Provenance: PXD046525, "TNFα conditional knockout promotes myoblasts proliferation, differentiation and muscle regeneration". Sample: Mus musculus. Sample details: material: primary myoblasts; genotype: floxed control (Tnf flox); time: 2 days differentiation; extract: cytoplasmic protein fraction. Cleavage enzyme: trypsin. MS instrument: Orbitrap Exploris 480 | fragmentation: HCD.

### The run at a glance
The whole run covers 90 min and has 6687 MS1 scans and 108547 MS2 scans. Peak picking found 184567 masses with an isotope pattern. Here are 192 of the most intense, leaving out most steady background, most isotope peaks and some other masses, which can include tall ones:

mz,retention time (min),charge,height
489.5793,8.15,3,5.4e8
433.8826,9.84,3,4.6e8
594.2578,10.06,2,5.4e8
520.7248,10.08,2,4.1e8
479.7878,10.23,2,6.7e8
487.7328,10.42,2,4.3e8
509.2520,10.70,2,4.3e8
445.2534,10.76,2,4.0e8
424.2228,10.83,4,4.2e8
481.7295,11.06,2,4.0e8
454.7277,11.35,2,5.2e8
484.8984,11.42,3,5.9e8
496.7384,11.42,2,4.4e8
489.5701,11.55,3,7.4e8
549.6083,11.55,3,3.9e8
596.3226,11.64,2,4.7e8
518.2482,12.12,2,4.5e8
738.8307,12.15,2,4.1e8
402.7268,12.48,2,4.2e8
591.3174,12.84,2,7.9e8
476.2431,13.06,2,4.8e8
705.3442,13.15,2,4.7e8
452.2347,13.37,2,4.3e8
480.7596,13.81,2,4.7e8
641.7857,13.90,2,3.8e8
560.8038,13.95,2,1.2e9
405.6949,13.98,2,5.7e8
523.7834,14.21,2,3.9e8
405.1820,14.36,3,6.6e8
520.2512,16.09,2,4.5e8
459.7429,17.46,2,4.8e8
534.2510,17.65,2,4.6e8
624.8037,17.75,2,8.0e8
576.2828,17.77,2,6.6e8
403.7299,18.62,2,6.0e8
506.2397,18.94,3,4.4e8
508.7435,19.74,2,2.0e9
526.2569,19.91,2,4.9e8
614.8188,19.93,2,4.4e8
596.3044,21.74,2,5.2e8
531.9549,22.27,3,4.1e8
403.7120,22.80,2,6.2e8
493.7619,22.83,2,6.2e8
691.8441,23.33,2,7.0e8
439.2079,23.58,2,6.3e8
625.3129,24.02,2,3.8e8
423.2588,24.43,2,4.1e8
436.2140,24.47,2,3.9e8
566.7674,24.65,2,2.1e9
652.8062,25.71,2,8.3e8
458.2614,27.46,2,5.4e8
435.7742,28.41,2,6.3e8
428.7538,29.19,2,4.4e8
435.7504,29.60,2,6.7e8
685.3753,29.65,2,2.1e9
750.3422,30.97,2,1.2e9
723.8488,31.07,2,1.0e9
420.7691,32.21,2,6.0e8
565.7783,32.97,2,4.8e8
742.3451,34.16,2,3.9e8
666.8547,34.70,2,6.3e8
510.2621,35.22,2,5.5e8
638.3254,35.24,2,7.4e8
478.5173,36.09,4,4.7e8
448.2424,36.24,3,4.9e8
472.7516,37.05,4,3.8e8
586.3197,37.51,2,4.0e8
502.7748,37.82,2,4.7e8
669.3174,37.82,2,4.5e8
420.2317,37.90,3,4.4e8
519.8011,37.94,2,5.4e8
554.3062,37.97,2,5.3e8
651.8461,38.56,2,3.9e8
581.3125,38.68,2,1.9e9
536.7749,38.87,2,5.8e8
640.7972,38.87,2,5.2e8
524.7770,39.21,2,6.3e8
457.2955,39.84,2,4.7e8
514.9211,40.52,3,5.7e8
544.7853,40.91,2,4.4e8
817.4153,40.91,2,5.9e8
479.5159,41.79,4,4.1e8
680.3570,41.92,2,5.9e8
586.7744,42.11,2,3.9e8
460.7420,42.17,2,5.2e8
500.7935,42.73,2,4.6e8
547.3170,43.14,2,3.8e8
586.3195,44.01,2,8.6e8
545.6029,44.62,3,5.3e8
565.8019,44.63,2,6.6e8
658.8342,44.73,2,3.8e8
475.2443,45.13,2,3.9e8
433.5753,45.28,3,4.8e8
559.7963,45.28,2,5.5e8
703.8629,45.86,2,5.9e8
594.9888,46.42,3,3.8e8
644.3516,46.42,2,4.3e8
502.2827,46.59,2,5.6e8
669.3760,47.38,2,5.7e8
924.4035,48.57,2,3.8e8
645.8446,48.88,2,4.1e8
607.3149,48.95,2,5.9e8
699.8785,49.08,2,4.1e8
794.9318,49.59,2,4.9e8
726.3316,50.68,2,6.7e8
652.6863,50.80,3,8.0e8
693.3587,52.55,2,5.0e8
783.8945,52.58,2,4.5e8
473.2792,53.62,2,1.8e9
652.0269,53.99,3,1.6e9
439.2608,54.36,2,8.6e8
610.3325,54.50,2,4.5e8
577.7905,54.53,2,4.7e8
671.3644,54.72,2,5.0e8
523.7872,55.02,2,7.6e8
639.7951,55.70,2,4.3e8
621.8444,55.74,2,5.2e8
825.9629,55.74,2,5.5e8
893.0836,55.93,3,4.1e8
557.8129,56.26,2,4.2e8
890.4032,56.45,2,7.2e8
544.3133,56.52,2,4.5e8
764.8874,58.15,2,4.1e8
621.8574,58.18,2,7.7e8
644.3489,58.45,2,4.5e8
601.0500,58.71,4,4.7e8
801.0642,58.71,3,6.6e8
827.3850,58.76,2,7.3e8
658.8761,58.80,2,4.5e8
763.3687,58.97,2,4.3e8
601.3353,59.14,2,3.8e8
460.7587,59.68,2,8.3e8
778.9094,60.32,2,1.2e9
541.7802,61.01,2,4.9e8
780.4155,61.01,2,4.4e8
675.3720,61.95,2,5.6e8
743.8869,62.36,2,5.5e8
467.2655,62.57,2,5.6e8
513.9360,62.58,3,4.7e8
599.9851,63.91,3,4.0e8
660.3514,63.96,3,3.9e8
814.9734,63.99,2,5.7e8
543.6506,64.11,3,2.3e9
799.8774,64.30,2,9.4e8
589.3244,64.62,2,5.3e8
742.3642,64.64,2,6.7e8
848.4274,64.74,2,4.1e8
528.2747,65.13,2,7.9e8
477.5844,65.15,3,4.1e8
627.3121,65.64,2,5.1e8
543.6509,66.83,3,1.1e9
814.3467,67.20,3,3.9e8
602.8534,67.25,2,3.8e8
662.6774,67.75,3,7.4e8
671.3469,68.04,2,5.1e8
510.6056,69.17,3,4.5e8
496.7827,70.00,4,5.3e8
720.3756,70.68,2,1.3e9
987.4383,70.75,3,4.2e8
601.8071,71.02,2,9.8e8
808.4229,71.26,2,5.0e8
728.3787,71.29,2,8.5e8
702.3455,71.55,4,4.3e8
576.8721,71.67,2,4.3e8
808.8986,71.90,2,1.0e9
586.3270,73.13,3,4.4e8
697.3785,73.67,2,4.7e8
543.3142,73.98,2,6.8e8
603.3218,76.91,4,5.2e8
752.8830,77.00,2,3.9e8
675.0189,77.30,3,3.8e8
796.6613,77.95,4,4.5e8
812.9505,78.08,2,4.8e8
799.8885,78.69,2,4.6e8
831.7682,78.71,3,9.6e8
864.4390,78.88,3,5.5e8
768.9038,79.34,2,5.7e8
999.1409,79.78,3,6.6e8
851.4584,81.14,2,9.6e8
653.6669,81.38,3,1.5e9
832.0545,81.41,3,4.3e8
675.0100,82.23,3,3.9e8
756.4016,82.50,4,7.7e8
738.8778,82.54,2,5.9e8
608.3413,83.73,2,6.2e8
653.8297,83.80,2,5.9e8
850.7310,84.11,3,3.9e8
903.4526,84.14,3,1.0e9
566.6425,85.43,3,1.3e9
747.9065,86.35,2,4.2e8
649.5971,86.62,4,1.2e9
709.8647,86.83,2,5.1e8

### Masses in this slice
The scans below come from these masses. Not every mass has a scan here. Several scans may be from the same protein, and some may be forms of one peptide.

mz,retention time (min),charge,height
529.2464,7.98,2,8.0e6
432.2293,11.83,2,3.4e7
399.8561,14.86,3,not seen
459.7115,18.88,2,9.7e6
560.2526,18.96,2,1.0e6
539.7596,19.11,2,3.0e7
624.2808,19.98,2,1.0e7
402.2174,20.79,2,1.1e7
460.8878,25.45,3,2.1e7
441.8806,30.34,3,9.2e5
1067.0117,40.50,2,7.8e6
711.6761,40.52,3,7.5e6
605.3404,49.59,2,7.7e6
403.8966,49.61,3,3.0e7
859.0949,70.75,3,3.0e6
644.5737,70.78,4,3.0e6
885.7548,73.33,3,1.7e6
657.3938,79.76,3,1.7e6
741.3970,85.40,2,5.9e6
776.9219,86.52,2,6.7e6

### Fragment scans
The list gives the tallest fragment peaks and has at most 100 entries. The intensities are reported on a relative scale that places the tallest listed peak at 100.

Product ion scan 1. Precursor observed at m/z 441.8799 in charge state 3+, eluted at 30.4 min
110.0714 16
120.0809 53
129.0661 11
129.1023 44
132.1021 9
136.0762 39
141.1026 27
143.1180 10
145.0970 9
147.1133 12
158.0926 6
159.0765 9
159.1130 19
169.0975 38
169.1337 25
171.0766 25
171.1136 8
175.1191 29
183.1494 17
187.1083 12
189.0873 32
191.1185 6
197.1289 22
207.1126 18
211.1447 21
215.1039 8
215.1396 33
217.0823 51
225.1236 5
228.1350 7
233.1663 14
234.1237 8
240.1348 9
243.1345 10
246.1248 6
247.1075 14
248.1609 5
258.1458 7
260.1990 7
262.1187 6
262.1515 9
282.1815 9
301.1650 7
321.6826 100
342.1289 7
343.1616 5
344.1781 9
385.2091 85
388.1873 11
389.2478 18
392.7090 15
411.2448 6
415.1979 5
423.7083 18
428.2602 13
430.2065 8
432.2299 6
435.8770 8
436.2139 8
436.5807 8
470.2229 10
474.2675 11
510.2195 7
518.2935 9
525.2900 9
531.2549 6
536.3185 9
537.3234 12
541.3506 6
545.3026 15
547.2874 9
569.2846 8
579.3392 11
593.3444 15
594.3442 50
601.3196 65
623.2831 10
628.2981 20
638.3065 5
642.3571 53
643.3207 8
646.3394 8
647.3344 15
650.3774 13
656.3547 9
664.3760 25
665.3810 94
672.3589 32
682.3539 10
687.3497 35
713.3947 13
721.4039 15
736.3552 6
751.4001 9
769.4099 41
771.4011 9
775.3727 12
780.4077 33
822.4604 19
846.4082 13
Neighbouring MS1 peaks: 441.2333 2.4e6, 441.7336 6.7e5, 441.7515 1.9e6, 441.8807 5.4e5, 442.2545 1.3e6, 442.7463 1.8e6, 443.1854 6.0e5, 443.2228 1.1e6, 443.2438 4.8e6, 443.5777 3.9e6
Best hit: QYSVAFCNHVR
Estimated confidence: 80%
Source protein: Protein Niban 1 (Niban1, Q3UW53), if the peptide is right
Peaks accounted for: [(110.0714, "immonium H"), (120.0809, "immonium F"), (136.0762, "immonium Y"), (158.0926, "y1-NH3+"), (175.1191, "y1+"), (388.1873, "y6++"), (411.2448, "y3+"), (415.1979, "y7-NH3++"), (423.7083, "y7++"), (435.8770, "p-H2O+++"), (436.2139, "p-H2O+++ iso1"), (525.2900, "y4+"), (531.2549, "b5-H2O+"), (628.2981, "y5+"), (775.3727, "y6+"), (846.4082, "y7+")]

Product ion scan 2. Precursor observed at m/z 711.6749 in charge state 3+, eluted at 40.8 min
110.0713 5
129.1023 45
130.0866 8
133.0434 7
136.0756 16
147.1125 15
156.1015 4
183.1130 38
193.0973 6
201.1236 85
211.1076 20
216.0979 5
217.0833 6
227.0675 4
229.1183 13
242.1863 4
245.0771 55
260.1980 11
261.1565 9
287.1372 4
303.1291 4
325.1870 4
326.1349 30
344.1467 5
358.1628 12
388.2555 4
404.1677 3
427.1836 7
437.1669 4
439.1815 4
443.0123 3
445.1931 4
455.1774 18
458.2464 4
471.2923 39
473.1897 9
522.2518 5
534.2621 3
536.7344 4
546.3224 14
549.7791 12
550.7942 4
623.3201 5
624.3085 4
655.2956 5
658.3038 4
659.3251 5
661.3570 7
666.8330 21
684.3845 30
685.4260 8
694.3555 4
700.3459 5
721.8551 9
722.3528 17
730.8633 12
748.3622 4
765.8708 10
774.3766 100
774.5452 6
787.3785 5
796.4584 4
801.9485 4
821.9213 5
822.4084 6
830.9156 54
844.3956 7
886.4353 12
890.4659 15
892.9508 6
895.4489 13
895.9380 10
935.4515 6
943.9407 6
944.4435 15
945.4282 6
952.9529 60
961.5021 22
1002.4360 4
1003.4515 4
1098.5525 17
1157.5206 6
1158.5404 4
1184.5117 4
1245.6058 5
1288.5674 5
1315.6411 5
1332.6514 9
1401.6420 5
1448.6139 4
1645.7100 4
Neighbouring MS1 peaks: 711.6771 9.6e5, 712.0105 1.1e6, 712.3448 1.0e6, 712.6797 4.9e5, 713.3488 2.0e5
Best hit: EVDELSQSFHATQDSAQLK
Estimated confidence: 99%
Source protein: Protein Niban 1 (Niban1, Q3UW53)
Peaks accounted for: [(110.0713, "immonium H"), (129.1023, "y1-H2O+"), (130.0866, "y1-NH3+"), (147.1125, "y1+"), (201.1236, "a2+"), (211.1076, "b2-H2O+"), (216.0979, "SQ internal"), (217.0833, "DE-CO internal"), (227.0675, "DE-H2O internal"), (229.1183, "b2+"), (242.1863, "y2-H2O+"), (245.0771, "DE internal"), (260.1980, "y2+"), (287.1372, "SAQ internal"), (303.1291, "SQS internal"), (326.1349, "b3-H2O+"), (344.1467, "b3+"), (358.1628, "DEL internal"), (388.2555, "y3+"), (445.1931, "a4+"), (455.1774, "b4-H2O+"), (473.1897, "b4+"), (546.3224, "y5+"), (549.7791, "y10++"), (623.3201, "y11++"), (655.2956, "b6-H2O+"), (661.3570, "y6+"), (666.8330, "y12++"), (721.8551, "y13-H2O++"), (722.3528, "y13-NH3++"), (730.8633, "y13++"), (765.8708, "y14-NH3++"), (774.3766, "y14++"), (821.9213, "y15-H2O++"), (822.4084, "y15-NH3++"), (830.9156, "y15++"), (886.4353, "y16-H2O++"), (890.4659, "y8+"), (895.4489, "y16++"), (943.9407, "y17-H2O++"), (944.4435, "y17-NH3++"), (952.9529, "y17++"), (961.5021, "y9+"), (1098.5525, "y10+"), (1245.6058, "y11+"), (1315.6411, "y12-NH3+"), (1332.6514, "y12+")]

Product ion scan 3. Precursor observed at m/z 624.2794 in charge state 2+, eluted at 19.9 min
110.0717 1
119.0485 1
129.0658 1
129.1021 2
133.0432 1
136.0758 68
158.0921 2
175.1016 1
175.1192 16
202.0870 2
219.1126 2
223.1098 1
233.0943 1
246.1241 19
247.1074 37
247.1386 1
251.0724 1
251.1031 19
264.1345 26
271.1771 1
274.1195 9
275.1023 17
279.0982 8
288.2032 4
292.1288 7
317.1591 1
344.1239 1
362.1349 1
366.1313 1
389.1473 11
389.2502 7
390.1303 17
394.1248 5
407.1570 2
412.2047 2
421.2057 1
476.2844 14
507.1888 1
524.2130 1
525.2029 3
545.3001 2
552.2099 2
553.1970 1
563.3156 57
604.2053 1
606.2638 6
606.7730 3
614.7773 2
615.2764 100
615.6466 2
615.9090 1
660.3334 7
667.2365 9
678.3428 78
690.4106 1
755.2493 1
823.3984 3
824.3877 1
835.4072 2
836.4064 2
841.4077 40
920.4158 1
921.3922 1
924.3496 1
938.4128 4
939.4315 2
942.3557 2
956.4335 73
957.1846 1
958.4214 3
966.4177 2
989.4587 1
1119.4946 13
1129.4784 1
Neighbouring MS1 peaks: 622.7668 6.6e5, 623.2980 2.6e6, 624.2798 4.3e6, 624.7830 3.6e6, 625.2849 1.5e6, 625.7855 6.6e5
Best hit: QYDYDSSTIR
Estimated confidence: 99%
Source protein: Protein Niban 1 (Niban1, Q3UW53)
Peaks accounted for: [(136.0758, "immonium Y"), (158.0921, "y1-NH3+"), (175.1192, "y1+"), (251.1031, "YD-CO internal"), (264.1345, "a2+"), (271.1771, "y2-NH3+"), (274.1195, "b2-H2O+"), (275.1023, "b2-NH3+"), (279.0982, "YD internal"), (288.2032, "y2+"), (292.1288, "b2+"), (366.1313, "YDS internal"), (389.1473, "b3-H2O+"), (389.2502, "y3+"), (390.1303, "b3-NH3+"), (394.1248, "DYD internal"), (407.1570, "b3+"), (412.2047, "y7-H2O++"), (421.2057, "y7++"), (476.2844, "y4+"), (545.3001, "y5-H2O+"), (552.2099, "b4-H2O+"), (553.1970, "b4-NH3+"), (563.3156, "y5+"), (615.2764, "p-H2O++"), (660.3334, "y6-H2O+"), (667.2365, "b5-H2O+"), (678.3428, "y6+"), (755.2493, "b6-NH3+"), (823.3984, "y7-H2O+"), (824.3877, "y7-NH3+"), (841.4077, "y7+"), (942.3557, "b8-H2O+"), (956.4335, "y8+"), (1119.4946, "y9+")]

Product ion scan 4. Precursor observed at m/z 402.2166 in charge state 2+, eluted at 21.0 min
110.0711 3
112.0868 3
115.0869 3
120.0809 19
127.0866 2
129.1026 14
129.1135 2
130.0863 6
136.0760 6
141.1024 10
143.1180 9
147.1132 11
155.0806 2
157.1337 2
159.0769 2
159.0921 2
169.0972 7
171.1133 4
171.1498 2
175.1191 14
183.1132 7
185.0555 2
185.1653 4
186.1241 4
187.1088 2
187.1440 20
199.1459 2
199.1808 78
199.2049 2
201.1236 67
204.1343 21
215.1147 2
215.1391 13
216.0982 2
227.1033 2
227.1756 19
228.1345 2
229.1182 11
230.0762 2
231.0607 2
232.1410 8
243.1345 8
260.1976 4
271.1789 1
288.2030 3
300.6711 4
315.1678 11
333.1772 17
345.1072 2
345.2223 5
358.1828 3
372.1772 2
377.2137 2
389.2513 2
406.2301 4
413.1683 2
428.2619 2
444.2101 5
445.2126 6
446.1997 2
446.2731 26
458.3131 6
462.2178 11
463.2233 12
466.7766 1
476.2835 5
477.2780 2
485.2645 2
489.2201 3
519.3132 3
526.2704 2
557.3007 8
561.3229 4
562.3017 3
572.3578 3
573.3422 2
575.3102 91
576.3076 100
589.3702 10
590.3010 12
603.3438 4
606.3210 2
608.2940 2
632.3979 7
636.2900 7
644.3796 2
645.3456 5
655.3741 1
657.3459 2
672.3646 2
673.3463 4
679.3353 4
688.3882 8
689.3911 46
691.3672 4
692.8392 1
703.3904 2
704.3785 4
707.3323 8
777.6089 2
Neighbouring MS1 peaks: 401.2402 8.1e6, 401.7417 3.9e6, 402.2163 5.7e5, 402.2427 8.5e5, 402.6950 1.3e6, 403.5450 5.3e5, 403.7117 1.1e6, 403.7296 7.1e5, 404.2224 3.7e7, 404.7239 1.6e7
Best hit: DLEGTIR
Estimated confidence: 99%
Source protein: Protein Niban 1 (Niban1, Q3UW53)
Peaks accounted for: [(112.0868, "immonium R-NH3"), (129.1135, "immonium R"), (175.1191, "y1+"), (201.1236, "a2+"), (229.1182, "b2+"), (271.1789, "y2-NH3+"), (288.2030, "y2+"), (389.2513, "y3+"), (428.2619, "y4-H2O+"), (446.2731, "y4+"), (557.3007, "y5-H2O+"), (575.3102, "y5+")]

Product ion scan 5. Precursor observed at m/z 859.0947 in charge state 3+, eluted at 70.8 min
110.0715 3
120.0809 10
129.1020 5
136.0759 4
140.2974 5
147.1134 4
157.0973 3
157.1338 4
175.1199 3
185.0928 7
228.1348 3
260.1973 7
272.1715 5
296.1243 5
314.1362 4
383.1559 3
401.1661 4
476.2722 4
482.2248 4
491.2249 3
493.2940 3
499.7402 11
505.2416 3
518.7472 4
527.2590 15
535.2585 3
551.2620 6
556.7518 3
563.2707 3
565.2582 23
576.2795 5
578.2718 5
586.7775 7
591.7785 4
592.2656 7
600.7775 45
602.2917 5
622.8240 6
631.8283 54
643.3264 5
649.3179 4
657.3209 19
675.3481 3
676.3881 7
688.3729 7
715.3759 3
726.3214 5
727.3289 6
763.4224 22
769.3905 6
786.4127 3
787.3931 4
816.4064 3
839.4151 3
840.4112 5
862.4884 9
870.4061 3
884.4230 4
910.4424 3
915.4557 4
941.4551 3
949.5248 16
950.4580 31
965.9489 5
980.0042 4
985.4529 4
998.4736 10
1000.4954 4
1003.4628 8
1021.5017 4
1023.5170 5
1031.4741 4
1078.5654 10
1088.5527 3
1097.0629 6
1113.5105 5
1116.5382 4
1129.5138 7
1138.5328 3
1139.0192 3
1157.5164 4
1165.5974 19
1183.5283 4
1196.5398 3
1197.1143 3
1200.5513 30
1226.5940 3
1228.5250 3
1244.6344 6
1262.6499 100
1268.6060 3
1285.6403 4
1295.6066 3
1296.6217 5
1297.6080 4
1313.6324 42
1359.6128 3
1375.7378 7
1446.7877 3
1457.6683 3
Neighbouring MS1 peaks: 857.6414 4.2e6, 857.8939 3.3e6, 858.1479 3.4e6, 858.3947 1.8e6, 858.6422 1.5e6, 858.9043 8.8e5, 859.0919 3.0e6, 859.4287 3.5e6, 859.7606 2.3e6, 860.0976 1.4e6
Best hit: KHNLFEDNMALPSESVSSLTDLK
Estimated confidence: 99%
Source protein: Protein Niban 1 (Niban1, Q3UW53)
Peaks accounted for: [(110.0715, "immonium H"), (120.0809, "immonium F"), (129.1020, "y1-H2O+"), (147.1134, "y1+"), (157.0973, "PS-CO internal"), (185.0928, "PS internal"), (228.1348, "NL internal"), (260.1973, "y2+"), (296.1243, "PSE-H2O internal"), (314.1362, "PSE internal"), (401.1661, "PSES internal"), (476.2722, "y4+"), (491.2249, "b8-NH3++"), (493.2940, "b4+"), (499.7402, "b8++"), (556.7518, "b9-NH3++"), (565.2582, "b9++"), (591.7785, "b10-H2O++"), (592.2656, "b10-NH3++"), (600.7775, "b10++"), (622.8240, "y12-H2O++"), (631.8283, "y12++"), (657.3209, "b11++"), (676.3881, "y6+"), (688.3729, "y13++"), (715.3759, "y14-NH3++"), (763.4224, "y7+"), (862.4884, "y8+"), (884.4230, "b7+"), (941.4551, "b17-H2O++"), (949.5248, "y9+"), (950.4580, "b17++"), (985.4529, "b18-NH3++"), (998.4736, "b8+"), (1078.5654, "y10+"), (1129.5138, "b9+"), (1165.5974, "y11+"), (1183.5283, "b10-NH3+"), (1200.5513, "b10+"), (1244.6344, "y12-H2O+"), (1262.6499, "y12+"), (1285.6403, "a11+"), (1296.6217, "b11-NH3+"), (1313.6324, "b11+"), (1375.7378, "y13+"), (1446.7877, "y14+")]

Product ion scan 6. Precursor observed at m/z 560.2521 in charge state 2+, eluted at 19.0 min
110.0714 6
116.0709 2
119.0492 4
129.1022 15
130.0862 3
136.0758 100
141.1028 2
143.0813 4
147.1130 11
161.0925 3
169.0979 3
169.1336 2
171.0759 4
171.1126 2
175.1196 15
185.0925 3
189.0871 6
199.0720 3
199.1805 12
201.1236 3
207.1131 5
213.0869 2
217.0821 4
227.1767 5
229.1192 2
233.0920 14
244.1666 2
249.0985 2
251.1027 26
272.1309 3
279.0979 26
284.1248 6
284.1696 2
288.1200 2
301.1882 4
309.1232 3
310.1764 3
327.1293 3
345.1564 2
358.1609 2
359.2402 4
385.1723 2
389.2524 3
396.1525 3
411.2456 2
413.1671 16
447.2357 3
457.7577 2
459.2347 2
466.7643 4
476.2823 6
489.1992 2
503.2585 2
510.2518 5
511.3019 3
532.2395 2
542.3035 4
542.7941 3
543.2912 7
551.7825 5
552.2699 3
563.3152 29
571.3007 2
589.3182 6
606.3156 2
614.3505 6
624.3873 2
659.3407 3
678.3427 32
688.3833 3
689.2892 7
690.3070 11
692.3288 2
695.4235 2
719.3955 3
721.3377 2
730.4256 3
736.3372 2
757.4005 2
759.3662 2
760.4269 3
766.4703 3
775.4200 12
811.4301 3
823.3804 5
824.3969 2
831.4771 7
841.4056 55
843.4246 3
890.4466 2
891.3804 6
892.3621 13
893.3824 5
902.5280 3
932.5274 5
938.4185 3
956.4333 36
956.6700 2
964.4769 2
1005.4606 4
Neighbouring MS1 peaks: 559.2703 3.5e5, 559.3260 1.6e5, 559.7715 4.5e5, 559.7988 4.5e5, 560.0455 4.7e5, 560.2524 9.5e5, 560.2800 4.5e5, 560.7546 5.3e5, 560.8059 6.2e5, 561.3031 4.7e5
Against scan 3, this peptide measures about 128.05 Da lighter. Shared peaks include scan 3's y1+, y3+, y4+, y5+, y6+, y7+ and y8+. Moved by the same mass: that scan's b3+ to 279.0979 (b2+ here).
Best hit: YDYDSSTIR
Estimated confidence: 99%
Source protein: Protein Niban 1 (Niban1, Q3UW53)
Peaks accounted for: [(136.0758, "immonium Y"), (161.0925, "ST-CO internal"), (171.0759, "ST-H2O internal"), (175.1196, "y1+"), (189.0871, "ST internal"), (251.1027, "a2+"), (279.0979, "b2+"), (389.2524, "y3+"), (476.2823, "y4+"), (563.3152, "y5+"), (678.3427, "y6+"), (841.4056, "y7+"), (938.4185, "y8-H2O+"), (956.4333, "y8+")]

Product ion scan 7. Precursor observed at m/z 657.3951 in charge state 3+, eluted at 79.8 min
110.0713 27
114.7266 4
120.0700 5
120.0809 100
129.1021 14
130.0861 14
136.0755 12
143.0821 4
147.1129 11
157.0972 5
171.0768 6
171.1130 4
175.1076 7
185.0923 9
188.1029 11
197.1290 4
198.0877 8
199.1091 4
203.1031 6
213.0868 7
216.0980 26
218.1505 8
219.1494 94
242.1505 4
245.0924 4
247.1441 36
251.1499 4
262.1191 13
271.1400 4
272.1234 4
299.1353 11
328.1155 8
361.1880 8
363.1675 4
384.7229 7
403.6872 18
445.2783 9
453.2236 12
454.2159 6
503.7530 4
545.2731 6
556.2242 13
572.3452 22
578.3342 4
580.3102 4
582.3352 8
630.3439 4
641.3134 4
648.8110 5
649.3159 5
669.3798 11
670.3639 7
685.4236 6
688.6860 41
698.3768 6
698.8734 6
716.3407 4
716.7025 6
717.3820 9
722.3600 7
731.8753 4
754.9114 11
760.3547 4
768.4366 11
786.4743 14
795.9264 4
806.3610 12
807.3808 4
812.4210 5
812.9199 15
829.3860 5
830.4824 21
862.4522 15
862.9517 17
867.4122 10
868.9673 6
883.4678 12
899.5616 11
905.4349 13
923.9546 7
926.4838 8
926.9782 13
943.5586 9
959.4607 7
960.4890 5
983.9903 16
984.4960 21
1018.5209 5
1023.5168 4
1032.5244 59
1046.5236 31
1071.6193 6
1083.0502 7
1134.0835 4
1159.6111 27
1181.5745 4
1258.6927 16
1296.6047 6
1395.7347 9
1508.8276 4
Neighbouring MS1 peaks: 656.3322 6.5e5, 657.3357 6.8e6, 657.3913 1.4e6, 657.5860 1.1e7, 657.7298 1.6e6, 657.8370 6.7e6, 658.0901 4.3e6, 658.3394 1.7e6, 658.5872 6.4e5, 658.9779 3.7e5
Best hit: KIFQEALIQITLPTVQK
Estimated confidence: 99%
Source protein: Protein Niban 1 (Niban1, Q3UW53)
Peaks accounted for: [(120.0809, "immonium F"), (129.1021, "y1-H2O+"), (130.0861, "y1-NH3+"), (147.1129, "y1+"), (572.3452, "y5+"), (685.4236, "y6+"), (717.3820, "b6+"), (786.4743, "y7+"), (830.4824, "b7+"), (899.5616, "y8+"), (943.5586, "b8+"), (1071.6193, "b9+")]
Probable co-eluting peptide: VFNTTPDDLDLHVIYDVSHNIAK/4 at m/z 657.34, with y2+ 218.1505, b2+ 247.1441, b3+ 361.1880, y4+ 445.2783, y5+ 582.3352, y7+ 768.4366, y8+ 883.4678, y9+ 1046.5236, y10+ 1159.6111, y12+ 1395.7347, y13+ 1508.8276

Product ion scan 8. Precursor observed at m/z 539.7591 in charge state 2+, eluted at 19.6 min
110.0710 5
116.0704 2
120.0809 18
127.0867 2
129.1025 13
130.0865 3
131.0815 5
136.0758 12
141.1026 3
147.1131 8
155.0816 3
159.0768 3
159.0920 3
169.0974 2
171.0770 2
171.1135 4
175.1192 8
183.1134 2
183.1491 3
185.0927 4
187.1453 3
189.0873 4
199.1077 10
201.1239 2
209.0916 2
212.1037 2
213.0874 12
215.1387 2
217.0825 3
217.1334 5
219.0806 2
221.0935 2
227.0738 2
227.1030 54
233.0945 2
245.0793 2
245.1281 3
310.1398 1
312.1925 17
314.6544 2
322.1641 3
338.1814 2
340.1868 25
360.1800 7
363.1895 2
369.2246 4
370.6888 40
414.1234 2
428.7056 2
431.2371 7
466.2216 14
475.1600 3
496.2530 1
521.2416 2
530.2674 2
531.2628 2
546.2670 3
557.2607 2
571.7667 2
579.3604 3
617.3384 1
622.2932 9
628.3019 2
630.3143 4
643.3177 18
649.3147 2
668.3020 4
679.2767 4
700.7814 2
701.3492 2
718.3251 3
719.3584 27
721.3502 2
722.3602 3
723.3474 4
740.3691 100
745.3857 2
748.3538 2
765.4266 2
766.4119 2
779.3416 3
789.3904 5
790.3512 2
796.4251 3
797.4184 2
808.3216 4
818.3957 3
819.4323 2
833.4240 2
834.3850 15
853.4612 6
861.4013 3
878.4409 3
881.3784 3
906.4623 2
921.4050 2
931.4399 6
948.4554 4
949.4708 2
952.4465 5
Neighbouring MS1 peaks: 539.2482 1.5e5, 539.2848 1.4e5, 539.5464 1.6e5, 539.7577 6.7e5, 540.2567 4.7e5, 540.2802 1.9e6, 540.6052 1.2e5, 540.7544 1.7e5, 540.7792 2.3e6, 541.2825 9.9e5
Best hit: FPDPTASSEK
Estimated confidence: 99%
Source protein: Protein Niban 1 (Niban1, Q3UW53)
Peaks accounted for: [(120.0809, "immonium F"), (129.1025, "y1-H2O+"), (130.0865, "y1-NH3+"), (147.1131, "y1+"), (217.1334, "a2+"), (245.1281, "b2+"), (360.1800, "y7++"), (363.1895, "y3+"), (466.2216, "y9++"), (701.3492, "y7-H2O+"), (719.3584, "y7+"), (834.3850, "y8+"), (931.4399, "y9+")]

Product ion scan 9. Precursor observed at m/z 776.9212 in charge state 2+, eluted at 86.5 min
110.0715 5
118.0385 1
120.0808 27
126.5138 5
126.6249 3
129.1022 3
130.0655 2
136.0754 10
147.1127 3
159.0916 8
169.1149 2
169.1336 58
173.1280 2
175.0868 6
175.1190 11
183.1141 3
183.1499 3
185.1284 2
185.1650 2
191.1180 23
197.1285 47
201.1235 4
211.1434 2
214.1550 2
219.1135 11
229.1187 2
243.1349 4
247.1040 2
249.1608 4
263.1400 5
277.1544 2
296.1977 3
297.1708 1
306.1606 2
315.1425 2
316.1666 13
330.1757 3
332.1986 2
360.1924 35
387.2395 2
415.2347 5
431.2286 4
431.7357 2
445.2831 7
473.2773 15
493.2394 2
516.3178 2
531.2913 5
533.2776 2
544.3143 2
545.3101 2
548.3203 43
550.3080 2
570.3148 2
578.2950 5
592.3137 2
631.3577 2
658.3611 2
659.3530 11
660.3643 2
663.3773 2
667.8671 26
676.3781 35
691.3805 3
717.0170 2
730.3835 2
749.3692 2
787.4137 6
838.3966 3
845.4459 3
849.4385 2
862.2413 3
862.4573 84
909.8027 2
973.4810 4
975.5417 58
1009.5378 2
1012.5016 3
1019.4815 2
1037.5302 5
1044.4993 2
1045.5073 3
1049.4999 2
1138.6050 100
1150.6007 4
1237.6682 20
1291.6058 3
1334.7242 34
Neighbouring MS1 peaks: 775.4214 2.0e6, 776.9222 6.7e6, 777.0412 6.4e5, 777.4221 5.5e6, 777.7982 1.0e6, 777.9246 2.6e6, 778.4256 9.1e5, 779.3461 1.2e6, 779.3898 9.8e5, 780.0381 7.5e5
Best hit: AFPVYLWQPYLR
Estimated confidence: 99%
Source protein: Protein Niban 1 (Niban1, Q3UW53)
Peaks accounted for: [(120.0808, "immonium F"), (136.0754, "immonium Y"), (159.0916, "immonium W"), (169.1336, "PV-CO internal"), (175.1190, "y1+"), (191.1180, "a2+"), (197.1285, "PV internal"), (219.1135, "b2+"), (249.1608, "YL-CO internal"), (263.1400, "VY internal"), (277.1544, "YL internal"), (316.1666, "b3+"), (360.1924, "PVY internal"), (387.2395, "a4+"), (415.2347, "b4+"), (431.7357, "y6++"), (473.2773, "PVYL internal"), (531.2913, "y4-NH3+"), (548.3203, "y4+"), (578.2950, "b5+"), (659.3530, "y5-NH3+"), (667.8671, "y10++"), (676.3781, "y5+"), (691.3805, "b6+"), (787.4137, "PVYLWQ internal"), (862.4573, "y6+"), (975.5417, "y7+"), (1138.6050, "y8+"), (1237.6682, "y9+"), (1334.7242, "y10+")]

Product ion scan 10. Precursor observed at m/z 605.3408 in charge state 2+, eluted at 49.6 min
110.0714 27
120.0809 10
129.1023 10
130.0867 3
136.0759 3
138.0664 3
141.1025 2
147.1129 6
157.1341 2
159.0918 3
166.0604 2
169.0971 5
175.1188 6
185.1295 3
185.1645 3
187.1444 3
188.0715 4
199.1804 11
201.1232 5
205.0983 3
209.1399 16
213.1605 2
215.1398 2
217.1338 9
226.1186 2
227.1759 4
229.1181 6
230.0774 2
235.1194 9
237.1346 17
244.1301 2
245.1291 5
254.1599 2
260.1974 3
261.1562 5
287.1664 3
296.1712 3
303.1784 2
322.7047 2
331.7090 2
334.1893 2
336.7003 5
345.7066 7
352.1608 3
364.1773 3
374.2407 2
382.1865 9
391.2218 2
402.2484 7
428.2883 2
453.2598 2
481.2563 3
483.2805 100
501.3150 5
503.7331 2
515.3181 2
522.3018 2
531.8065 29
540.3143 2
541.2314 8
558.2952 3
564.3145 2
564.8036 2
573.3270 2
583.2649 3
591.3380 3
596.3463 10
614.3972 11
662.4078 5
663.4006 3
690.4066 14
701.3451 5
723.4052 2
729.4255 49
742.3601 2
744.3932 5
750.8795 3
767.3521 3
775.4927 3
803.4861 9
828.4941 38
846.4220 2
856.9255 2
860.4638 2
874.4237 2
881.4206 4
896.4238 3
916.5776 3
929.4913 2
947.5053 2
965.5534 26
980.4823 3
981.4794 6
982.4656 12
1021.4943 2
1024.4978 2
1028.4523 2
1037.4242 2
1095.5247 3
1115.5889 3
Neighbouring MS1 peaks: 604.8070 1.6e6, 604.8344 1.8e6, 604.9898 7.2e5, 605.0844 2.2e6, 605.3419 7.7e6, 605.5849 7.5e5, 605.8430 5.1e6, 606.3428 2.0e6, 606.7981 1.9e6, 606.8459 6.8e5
Best hit: FPHVDLVVQR
Estimated confidence: 99%
Source protein: Protein Niban 1 (Niban1, Q3UW53)
Peaks accounted for: [(110.0714, "immonium H"), (120.0809, "immonium F"), (175.1188, "y1+"), (185.1645, "LV-CO internal"), (201.1232, "DL-CO internal"), (209.1399, "HV-CO internal"), (213.1605, "LV internal"), (217.1338, "a2+"), (229.1181, "DL internal"), (235.1194, "PH internal"), (237.1346, "HV internal"), (245.1291, "b2+"), (303.1784, "y2+"), (334.1893, "PHV internal"), (352.1608, "HVD internal"), (364.1773, "b3-H2O+"), (382.1865, "b3+"), (402.2484, "y3+"), (453.2598, "a4+"), (481.2563, "b4+"), (483.2805, "y8++"), (501.3150, "y4+"), (531.8065, "y9++"), (614.3972, "y5+"), (729.4255, "y6+"), (828.4941, "y7+"), (965.5534, "y8+")]
Probable co-eluting peptide: RPHLSVILVGDNPASHSYVLNK/4 at m/z 604.83, with y1+ 147.1129, b2+ 254.1599, y2+ 261.1562, y3+ 374.2407, b3+ 391.2218, b5+ 591.3380, b6+ 690.4066, y6+ 723.4052, b7+ 803.4861, y7+ 860.4638, b8+ 916.5776, y10+ 1115.5889

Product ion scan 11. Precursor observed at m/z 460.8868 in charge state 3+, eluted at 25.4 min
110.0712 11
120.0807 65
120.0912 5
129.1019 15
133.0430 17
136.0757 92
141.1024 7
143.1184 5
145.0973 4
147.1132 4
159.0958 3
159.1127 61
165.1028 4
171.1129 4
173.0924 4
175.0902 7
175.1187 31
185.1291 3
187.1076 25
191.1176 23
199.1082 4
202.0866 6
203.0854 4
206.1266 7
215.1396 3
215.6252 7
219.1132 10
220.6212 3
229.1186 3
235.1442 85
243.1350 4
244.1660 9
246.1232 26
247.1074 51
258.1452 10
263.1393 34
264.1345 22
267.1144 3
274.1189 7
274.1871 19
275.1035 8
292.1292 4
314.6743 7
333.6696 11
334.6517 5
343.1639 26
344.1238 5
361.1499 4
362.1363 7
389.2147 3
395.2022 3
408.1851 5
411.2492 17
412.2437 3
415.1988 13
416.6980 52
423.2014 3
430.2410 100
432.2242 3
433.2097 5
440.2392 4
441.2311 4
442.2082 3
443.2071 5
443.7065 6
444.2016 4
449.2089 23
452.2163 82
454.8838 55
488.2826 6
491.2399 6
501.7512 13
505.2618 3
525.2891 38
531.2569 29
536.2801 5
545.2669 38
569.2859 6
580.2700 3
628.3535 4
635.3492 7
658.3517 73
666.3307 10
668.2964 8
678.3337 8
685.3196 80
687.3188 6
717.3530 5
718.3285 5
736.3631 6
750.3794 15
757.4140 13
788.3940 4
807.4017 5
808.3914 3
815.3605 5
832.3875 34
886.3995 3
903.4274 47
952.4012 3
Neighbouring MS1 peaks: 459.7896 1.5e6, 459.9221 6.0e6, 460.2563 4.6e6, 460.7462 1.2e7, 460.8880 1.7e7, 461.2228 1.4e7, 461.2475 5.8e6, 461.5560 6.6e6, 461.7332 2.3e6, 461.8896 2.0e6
Best hit: QYSVAFC[Carbamidomethyl]NHVR
Estimated confidence: 99%
Source protein: Protein Niban 1 (Niban1, Q3UW53)
Peaks accounted for: [(110.0712, "immonium H"), (120.0807, "immonium F"), (133.0430, "immonium C(cam)"), (136.0757, "immonium Y"), (143.1184, "VA-CO internal"), (159.1127, "SV-CO internal"), (171.1129, "VA internal"), (175.1187, "y1+"), (187.1076, "SV internal"), (191.1176, "AF-CO internal"), (206.1266, "y3++"), (219.1132, "AF internal"), (258.1452, "SVA internal"), (264.1345, "a2+"), (274.1189, "b2-H2O+"), (274.1871, "y2+"), (275.1035, "b2-NH3+"), (292.1292, "b2+"), (334.6517, "y5-NH3++"), (343.1639, "y5++"), (361.1499, "b3-H2O+"), (362.1363, "b3-NH3+"), (408.1851, "y6-NH3++"), (411.2492, "y3+"), (416.6980, "y6++"), (443.7065, "y7-NH3++"), (452.2163, "y7++"), (454.8838, "p-H2O+++"), (501.7512, "y8++"), (525.2891, "y4+"), (531.2569, "b5-H2O+"), (545.2669, "y9++"), (668.2964, "y5-NH3+"), (685.3196, "y5+"), (815.3605, "y6-NH3+"), (832.3875, "y6+"), (886.3995, "y7-NH3+"), (903.4274, "y7+"), (952.4012, "b8-H2O+")]
Probable co-eluting peptide: ATDFVVDR/2 at m/z 461.74, with b2+ 173.0924, y3+ 389.2147, y4+ 488.2826, y5+ 635.3492, y6+ 750.3794

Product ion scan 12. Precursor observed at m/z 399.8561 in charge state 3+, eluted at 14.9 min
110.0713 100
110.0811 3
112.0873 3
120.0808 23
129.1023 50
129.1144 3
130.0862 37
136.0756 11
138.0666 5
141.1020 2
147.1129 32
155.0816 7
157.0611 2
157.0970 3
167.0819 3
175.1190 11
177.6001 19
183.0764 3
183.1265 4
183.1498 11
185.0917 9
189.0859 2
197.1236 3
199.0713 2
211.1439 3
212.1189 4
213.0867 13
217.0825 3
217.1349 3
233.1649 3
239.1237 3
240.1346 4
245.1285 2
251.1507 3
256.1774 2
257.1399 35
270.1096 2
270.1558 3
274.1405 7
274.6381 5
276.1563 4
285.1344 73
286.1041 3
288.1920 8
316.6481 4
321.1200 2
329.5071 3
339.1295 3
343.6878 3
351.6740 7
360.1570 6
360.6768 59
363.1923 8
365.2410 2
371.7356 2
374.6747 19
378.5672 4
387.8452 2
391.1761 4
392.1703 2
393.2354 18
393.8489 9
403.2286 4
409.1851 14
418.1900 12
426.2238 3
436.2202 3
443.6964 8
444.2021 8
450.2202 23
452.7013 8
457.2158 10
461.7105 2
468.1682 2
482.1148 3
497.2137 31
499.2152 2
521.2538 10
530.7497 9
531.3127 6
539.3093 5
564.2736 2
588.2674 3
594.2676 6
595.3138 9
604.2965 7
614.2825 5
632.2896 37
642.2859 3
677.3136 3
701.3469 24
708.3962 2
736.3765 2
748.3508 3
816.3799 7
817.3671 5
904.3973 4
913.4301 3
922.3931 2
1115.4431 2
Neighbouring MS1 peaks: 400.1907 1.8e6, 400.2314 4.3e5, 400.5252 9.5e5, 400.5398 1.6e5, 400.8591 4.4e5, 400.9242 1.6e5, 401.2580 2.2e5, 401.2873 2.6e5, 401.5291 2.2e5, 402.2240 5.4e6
Best hit: HFPDPT[Dehydrated]ASSEK
Estimated confidence: 90%
Source protein: Protein Niban 1 (Niban1, Q3UW53)
Peaks accounted for: [(110.0713, "immonium H"), (120.0808, "immonium F"), (129.1023, "y1-H2O+"), (130.0862, "y1-NH3+"), (147.1129, "y1+"), (155.0816, "T[Dehydrated]A internal"), (185.0917, "PD-CO internal"), (189.0859, "SE-CO internal"), (199.0713, "SE-H2O internal"), (213.0867, "PD internal"), (217.0825, "SE internal"), (217.1349, "FP-CO internal"), (245.1285, "FP internal"), (257.1399, "a2+"), (276.1563, "y2+"), (285.1344, "b2+"), (360.1570, "FPD internal"), (363.1923, "y3+"), (374.6747, "b7++"), (393.8489, "p-H2O+++"), (409.1851, "b8-H2O++"), (418.1900, "b8++"), (450.2202, "y4+"), (452.7013, "b9-H2O++"), (457.2158, "y9++"), (461.7105, "b9++"), (497.2137, "b4+"), (521.2538, "y5+"), (530.7497, "y10++"), (594.2676, "b5+"), (604.2965, "y6+"), (677.3136, "b6+"), (701.3469, "y7+"), (748.3508, "b7+"), (816.3799, "y8+"), (817.3671, "b8-H2O+"), (904.3973, "b9-H2O+"), (913.4301, "y9+"), (922.3931, "b9+")]

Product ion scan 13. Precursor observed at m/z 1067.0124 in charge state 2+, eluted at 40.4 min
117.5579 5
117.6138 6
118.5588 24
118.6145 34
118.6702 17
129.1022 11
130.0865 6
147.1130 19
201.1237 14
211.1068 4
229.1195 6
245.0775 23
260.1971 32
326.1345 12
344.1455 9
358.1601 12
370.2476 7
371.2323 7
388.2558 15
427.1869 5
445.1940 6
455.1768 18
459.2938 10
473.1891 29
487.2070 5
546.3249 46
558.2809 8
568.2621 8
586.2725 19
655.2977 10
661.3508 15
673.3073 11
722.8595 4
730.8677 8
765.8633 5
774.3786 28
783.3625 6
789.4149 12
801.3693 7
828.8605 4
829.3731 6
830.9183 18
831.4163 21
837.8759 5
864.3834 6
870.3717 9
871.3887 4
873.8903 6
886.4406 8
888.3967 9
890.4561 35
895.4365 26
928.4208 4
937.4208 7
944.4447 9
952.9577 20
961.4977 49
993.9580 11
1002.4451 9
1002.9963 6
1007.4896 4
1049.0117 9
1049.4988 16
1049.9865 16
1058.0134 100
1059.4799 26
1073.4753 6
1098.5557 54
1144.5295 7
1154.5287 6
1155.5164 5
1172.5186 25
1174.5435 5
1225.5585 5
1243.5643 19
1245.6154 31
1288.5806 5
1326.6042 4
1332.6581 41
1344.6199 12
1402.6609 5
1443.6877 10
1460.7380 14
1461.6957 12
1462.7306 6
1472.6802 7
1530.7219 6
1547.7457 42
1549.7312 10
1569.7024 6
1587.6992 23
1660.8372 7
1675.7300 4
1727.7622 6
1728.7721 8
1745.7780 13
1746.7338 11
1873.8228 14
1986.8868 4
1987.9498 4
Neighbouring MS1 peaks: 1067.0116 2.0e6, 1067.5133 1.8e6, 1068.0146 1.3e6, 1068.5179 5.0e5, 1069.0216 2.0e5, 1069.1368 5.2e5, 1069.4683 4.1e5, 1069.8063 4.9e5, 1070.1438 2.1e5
Same neutral mass as scan 2, at another charge and at about the same time. Recurring here: scan 2's y10+, y11+, y12+, y13++, y14++, y15++, y16++ and y17++.
Best hit: EVDELSQSFHATQDSAQLK
Estimated confidence: 99%
Source protein: Protein Niban 1 (Niban1, Q3UW53)
Peaks accounted for: [(129.1022, "y1-H2O+"), (130.0865, "y1-NH3+"), (147.1130, "y1+"), (201.1237, "a2+"), (211.1068, "b2-H2O+"), (229.1195, "b2+"), (245.0775, "DE internal"), (260.1971, "y2+"), (326.1345, "b3-H2O+"), (344.1455, "b3+"), (358.1601, "DEL internal"), (370.2476, "y3-H2O+"), (371.2323, "y3-NH3+"), (388.2558, "y3+"), (445.1940, "a4+"), (455.1768, "b4-H2O+"), (459.2938, "y4+"), (473.1891, "b4+"), (546.3249, "y5+"), (558.2809, "a5+"), (568.2621, "b5-H2O+"), (586.2725, "b5+"), (655.2977, "b6-H2O+"), (661.3508, "y6+"), (673.3073, "b6+"), (730.8677, "y13++"), (765.8633, "y14-NH3++"), (774.3786, "y14++"), (783.3625, "b7-H2O+"), (789.4149, "y7+"), (801.3693, "b7+"), (828.8605, "b15-H2O++"), (830.9183, "y15++"), (831.4163, "y15++ iso1"), (837.8759, "b15++"), (864.3834, "b16-H2O++"), (886.4406, "y16-H2O++"), (888.3967, "b8+"), (890.4561, "y8+"), (895.4365, "y16++"), (928.4208, "b17-H2O++"), (937.4208, "b17++"), (944.4447, "y17-NH3++"), (952.9577, "y17++"), (961.4977, "y9+"), (993.9580, "b18++"), (1058.0134, "p-H2O++"), (1098.5557, "y10+"), (1144.5295, "a10+"), (1154.5287, "b10-H2O+"), (1172.5186, "b10+"), (1225.5585, "b11-H2O+"), (1243.5643, "b11+"), (1245.6154, "y11+"), (1326.6042, "b12-H2O+"), (1332.6581, "y12+"), (1344.6199, "b12+"), (1443.6877, "y13-NH3+"), (1460.7380, "y13+"), (1472.6802, "b13+"), (1530.7219, "y14-NH3+"), (1547.7457, "y14+"), (1569.7024, "b14-H2O+"), (1587.6992, "b14+"), (1660.8372, "y15+"), (1727.7622, "b16-H2O+"), (1728.7721, "b16-H2O+ iso1"), (1745.7780, "b16+"), (1873.8228, "b17+"), (1986.8868, "b18+")]

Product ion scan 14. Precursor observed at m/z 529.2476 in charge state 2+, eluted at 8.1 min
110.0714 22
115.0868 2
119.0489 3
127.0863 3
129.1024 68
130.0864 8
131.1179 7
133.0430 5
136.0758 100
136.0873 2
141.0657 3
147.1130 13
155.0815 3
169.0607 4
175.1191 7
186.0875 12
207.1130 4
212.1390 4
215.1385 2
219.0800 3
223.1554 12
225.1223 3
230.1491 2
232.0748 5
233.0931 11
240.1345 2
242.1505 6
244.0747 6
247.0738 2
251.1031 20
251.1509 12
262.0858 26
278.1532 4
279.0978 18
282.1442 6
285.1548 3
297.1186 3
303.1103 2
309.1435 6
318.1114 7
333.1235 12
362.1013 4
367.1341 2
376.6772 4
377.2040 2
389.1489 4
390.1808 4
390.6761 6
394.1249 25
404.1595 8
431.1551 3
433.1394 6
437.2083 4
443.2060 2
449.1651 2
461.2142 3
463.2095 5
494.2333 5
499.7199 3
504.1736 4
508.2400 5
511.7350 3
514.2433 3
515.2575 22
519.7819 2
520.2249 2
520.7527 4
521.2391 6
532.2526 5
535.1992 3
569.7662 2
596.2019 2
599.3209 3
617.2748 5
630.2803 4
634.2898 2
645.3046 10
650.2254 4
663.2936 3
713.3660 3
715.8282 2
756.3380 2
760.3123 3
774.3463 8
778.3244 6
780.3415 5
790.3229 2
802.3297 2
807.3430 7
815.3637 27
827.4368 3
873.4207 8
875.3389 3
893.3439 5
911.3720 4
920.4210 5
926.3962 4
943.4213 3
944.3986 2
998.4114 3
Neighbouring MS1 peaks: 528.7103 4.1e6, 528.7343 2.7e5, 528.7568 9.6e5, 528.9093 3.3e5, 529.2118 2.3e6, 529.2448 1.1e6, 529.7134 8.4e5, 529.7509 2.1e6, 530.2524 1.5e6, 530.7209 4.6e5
Best hit: HLNHDYMK
Estimated confidence: 99%
Source protein: Protein Niban 1 (Niban1, Q3UW53)
Peaks accounted for: [(110.0714, "immonium H"), (129.1024, "y1-H2O+"), (130.0864, "y1-NH3+"), (136.0758, "immonium Y"), (147.1130, "y1+"), (223.1554, "a2+"), (251.1509, "b2+"), (278.1532, "y2+"), (309.1435, "b5++"), (367.1341, "NHD internal"), (390.6761, "b6++"), (617.2748, "b5+"), (780.3415, "b6+"), (790.3229, "y6-NH3+"), (807.3430, "y6+"), (911.3720, "b7+"), (920.4210, "y7+")]
Probable co-eluting peptide: IQGQDPQDR/2 at m/z 528.76, with y1+ 175.1191, b2+ 242.1505, y4+ 515.2575, y5+ 630.2803, y7+ 815.3637, y8+ 943.4213

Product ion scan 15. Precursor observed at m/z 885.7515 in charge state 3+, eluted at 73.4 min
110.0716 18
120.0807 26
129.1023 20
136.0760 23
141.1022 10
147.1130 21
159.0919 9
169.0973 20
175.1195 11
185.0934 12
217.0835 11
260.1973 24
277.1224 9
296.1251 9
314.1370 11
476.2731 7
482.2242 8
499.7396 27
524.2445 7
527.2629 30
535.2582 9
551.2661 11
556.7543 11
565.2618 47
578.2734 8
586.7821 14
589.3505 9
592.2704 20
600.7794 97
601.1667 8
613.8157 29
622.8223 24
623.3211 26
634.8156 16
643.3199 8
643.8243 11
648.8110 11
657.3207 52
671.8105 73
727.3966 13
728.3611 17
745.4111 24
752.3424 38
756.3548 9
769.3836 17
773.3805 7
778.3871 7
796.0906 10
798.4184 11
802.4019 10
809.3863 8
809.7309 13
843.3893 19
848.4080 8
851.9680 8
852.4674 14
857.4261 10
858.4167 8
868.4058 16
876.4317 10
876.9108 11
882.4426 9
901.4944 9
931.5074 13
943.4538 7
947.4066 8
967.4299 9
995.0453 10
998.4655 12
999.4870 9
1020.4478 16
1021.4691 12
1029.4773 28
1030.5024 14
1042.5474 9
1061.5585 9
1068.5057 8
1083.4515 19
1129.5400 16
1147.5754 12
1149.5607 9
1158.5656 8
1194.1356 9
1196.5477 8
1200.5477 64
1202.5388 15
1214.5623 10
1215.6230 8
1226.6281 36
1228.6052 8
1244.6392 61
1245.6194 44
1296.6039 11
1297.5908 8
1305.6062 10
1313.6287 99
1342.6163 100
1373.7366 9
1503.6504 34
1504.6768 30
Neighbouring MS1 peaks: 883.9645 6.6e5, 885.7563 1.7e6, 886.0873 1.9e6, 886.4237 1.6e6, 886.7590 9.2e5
Compared with scan 5, the neutral mass is about 79.97 Da heavier. Shared peaks include scan 5's b9++, b10+, b10++, b11+, b11++, y1+, y2+ and y4+. Moved by the same mass, divided by the ion's charge: scan 5's y6+ to 756.3548, y7+ to 843.3893, y9+ to 1029.4773, y12+ to 1342.6163, y12++ to 671.8105.
Best hit: KHNLFEDNMALPSESVSS[Phospho]LTDLK
Estimated confidence: 75%
Not ruled out: KHNLFEDNMALPSESVS[Phospho]SLTDLK, probability 20%
The doubt is over which residue is modified.
Source protein: Protein Niban 1 (Niban1, Q3UW53)
Peaks accounted for (best match): [(110.0716, "immonium H"), (120.0807, "immonium F"), (129.1023, "y1-H2O+"), (147.1130, "y1+"), (185.0934, "PS internal"), (217.0835, "SE internal"), (260.1973, "y2+"), (296.1251, "PSE-H2O internal"), (314.1370, "PSE internal"), (476.2731, "y4+"), (499.7396, "b8++"), (565.2618, "b9++"), (589.3505, "y5+"), (592.2704, "b10-NH3++"), (600.7794, "b10++"), (622.8223, "y12-H3PO4++"), (623.3211, "y12-H3PO4++ iso1"), (648.8110, "b11-NH3++"), (657.3207, "b11++"), (671.8105, "y12++"), (728.3611, "y13++"), (745.4111, "y7-H3PO4+"), (756.3548, "y6+"), (843.3893, "y7+"), (931.5074, "y9-H3PO4+"), (998.4655, "b8+"), (1029.4773, "y9+"), (1147.5754, "y11-H3PO4+"), (1200.5477, "b10+"), (1244.6392, "y12-H3PO4+"), (1296.6039, "b11-NH3+"), (1313.6287, "b11+"), (1342.6163, "y12+")]

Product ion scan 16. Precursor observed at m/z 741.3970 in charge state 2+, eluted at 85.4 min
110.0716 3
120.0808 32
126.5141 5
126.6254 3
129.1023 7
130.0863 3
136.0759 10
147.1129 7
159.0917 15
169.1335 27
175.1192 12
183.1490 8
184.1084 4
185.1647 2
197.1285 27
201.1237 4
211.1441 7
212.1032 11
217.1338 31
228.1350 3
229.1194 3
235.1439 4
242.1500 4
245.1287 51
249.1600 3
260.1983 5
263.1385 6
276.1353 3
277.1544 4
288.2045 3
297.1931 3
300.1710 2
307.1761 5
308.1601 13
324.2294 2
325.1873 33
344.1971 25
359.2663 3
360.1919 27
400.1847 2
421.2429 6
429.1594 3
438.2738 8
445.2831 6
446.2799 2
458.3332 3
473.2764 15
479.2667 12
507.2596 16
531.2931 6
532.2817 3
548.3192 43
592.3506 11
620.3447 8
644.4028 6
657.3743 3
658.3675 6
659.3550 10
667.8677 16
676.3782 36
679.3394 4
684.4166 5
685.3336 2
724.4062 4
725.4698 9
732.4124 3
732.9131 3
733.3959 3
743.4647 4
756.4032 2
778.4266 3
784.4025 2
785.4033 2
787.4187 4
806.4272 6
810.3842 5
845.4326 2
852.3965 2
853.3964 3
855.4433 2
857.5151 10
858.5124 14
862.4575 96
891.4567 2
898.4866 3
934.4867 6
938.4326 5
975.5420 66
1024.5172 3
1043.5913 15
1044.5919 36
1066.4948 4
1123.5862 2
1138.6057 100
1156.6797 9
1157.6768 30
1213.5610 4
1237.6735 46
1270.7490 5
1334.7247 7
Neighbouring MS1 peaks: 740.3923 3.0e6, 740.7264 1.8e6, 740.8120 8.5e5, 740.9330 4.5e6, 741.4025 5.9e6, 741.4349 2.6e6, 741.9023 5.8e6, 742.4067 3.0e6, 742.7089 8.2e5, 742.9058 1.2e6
Against scan 9, the neutral mass is about 71.05 Da lighter. Recurring here: scan 9's y4+, y5+, y6+, y7+, y8+, y9+, y10+ and y10++. Shifted by that mass: that scan's b5+ to 507.2596 (b4+ here), b6+ to 620.3447 (b5+ here).
Best hit: FPVYLWQPYLR
Estimated confidence: 90%
Source protein: Protein Niban 1 (Niban1, Q3UW53)
Peaks accounted for: [(120.0808, "immonium F"), (136.0759, "immonium Y"), (159.0917, "immonium W"), (169.1335, "PV-CO internal"), (175.1192, "y1+"), (197.1285, "PV internal"), (217.1338, "a2+"), (235.1439, "VY-CO internal"), (245.1287, "b2+"), (249.1600, "YL-CO internal"), (263.1385, "VY internal"), (277.1544, "YL internal"), (288.2045, "y2+"), (300.1710, "LW internal"), (344.1971, "b3+"), (360.1919, "PVY internal"), (473.2764, "PVYL internal"), (479.2667, "a4+"), (507.2596, "b4+"), (531.2931, "y4-NH3+"), (548.3192, "y4+"), (592.3506, "a5+"), (620.3447, "b5+"), (659.3550, "y5-NH3+"), (667.8677, "y10++"), (676.3782, "y5+"), (778.4266, "a6+"), (787.4187, "PVYLWQ internal"), (806.4272, "b6+"), (845.4326, "y6-NH3+"), (862.4575, "y6+"), (934.4867, "b7+"), (975.5420, "y7+"), (1138.6057, "y8+"), (1237.6735, "y9+"), (1334.7247, "y10+")]

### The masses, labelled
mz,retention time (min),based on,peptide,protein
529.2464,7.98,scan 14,HLNHDYMK,Niban1
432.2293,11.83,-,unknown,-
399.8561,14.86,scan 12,HFPDPT[Dehydrated]ASSEK,Niban1
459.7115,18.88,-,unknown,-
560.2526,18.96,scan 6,YDYDSSTIR,Niban1
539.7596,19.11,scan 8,FPDPTASSEK,Niban1
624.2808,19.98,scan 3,QYDYDSSTIR,Niban1
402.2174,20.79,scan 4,DLEGTIR,Niban1
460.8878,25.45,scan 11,QYSVAFC[Carbamidomethyl]NHVR,Niban1
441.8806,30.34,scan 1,QYSVAFCNHVR (uncertain),"Niban1, if the peptide is right"
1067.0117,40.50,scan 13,EVDELSQSFHATQDSAQLK,Niban1
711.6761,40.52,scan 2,EVDELSQSFHATQDSAQLK,Niban1
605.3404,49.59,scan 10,FPHVDLVVQR,Niban1
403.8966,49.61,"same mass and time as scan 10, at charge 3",FPHVDLVVQR,Niban1
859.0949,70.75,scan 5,KHNLFEDNMALPSESVSSLTDLK,Niban1
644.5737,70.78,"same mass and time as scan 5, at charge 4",KHNLFEDNMALPSESVSSLTDLK,Niban1
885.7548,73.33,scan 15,KHNLFEDNMALPSESVSS[Phospho]LTDLK (site uncertain),Niban1
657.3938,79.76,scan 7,KIFQEALIQITLPTVQK,Niban1
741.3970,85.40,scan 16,FPVYLWQPYLR,Niban1
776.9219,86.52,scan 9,AFPVYLWQPYLR,Niban1

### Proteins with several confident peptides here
- Scans 2, 3, 4, 5, 6, 7, 8, 9, 10, 11, 12, 13, 14, 15 and 16: 13 peptides of Protein Niban 1 (Niban1, Q3UW53). These scans cover residues 35-45, 139-149, 160-171, 196-203, 303-309, 371-389, 428-437, 482-491, 493-509 and 564-586 of its 926 residues. Scan 1 may belong here too.